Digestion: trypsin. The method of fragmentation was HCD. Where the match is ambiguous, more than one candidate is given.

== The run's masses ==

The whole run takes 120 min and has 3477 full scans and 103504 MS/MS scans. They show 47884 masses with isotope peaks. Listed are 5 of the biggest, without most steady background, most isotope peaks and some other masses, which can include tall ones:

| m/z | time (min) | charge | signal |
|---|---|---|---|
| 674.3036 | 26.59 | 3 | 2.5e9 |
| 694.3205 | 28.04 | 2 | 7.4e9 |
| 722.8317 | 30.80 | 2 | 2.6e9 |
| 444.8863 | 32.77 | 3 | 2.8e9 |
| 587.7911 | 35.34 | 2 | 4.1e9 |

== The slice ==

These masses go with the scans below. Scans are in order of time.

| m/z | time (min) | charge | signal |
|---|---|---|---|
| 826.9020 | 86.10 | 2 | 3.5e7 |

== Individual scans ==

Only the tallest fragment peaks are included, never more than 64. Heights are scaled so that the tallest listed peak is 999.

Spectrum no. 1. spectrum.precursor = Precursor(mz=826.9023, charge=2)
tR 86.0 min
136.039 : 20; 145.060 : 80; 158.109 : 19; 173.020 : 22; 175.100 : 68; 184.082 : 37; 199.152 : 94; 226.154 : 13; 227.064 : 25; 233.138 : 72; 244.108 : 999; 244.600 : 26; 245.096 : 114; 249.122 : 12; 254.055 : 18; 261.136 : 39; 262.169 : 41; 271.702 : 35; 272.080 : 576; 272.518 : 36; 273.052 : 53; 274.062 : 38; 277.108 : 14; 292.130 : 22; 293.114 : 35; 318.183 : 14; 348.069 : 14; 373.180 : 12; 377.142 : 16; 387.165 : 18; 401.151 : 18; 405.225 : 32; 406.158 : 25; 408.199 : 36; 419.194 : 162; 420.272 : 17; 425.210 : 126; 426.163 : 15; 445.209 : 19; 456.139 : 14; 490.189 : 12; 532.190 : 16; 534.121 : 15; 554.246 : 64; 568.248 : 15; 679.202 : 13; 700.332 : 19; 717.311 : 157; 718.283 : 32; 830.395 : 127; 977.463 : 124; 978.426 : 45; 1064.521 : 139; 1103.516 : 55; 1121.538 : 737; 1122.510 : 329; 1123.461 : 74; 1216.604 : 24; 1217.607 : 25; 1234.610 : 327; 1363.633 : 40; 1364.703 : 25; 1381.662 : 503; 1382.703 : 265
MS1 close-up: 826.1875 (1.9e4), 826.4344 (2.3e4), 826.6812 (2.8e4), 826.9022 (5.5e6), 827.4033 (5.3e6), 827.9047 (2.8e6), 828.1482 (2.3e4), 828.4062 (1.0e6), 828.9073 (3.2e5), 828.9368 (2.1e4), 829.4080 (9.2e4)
Fragment assignments: 145.06 = a1 | 292.13 = int GSF | 293.11 = int YE | 318.18 = int FLG | 408.20 = y3-NH3 | 419.19 = b3 | 425.21 = y3 | 554.25 = y4 | 717.31 = y5 | 830.40 = y6 | 977.46 = y7 | 1064.52 = y8 | 1103.52 = y9-H2O | 1121.54 = y9 | 1216.60 = y10-H2O | 1217.61 = y10-NH3 | 1234.61 = y10 | 1363.63 = y11-H2O | 1381.66 = y11
Candidate: [Carbamidomethyl]-DVFLGSFLYEYSR, toss-up, 60%; D[Carbamidomethyl]VFLGSFLYEYSR, long shot, 10%; something unlisted, long shot, 30%
These differ only in where the modification sits.

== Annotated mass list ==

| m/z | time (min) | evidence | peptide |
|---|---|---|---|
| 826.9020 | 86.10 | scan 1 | [Carbamidomethyl]-DVFLGSFLYEYSR (uncertain) |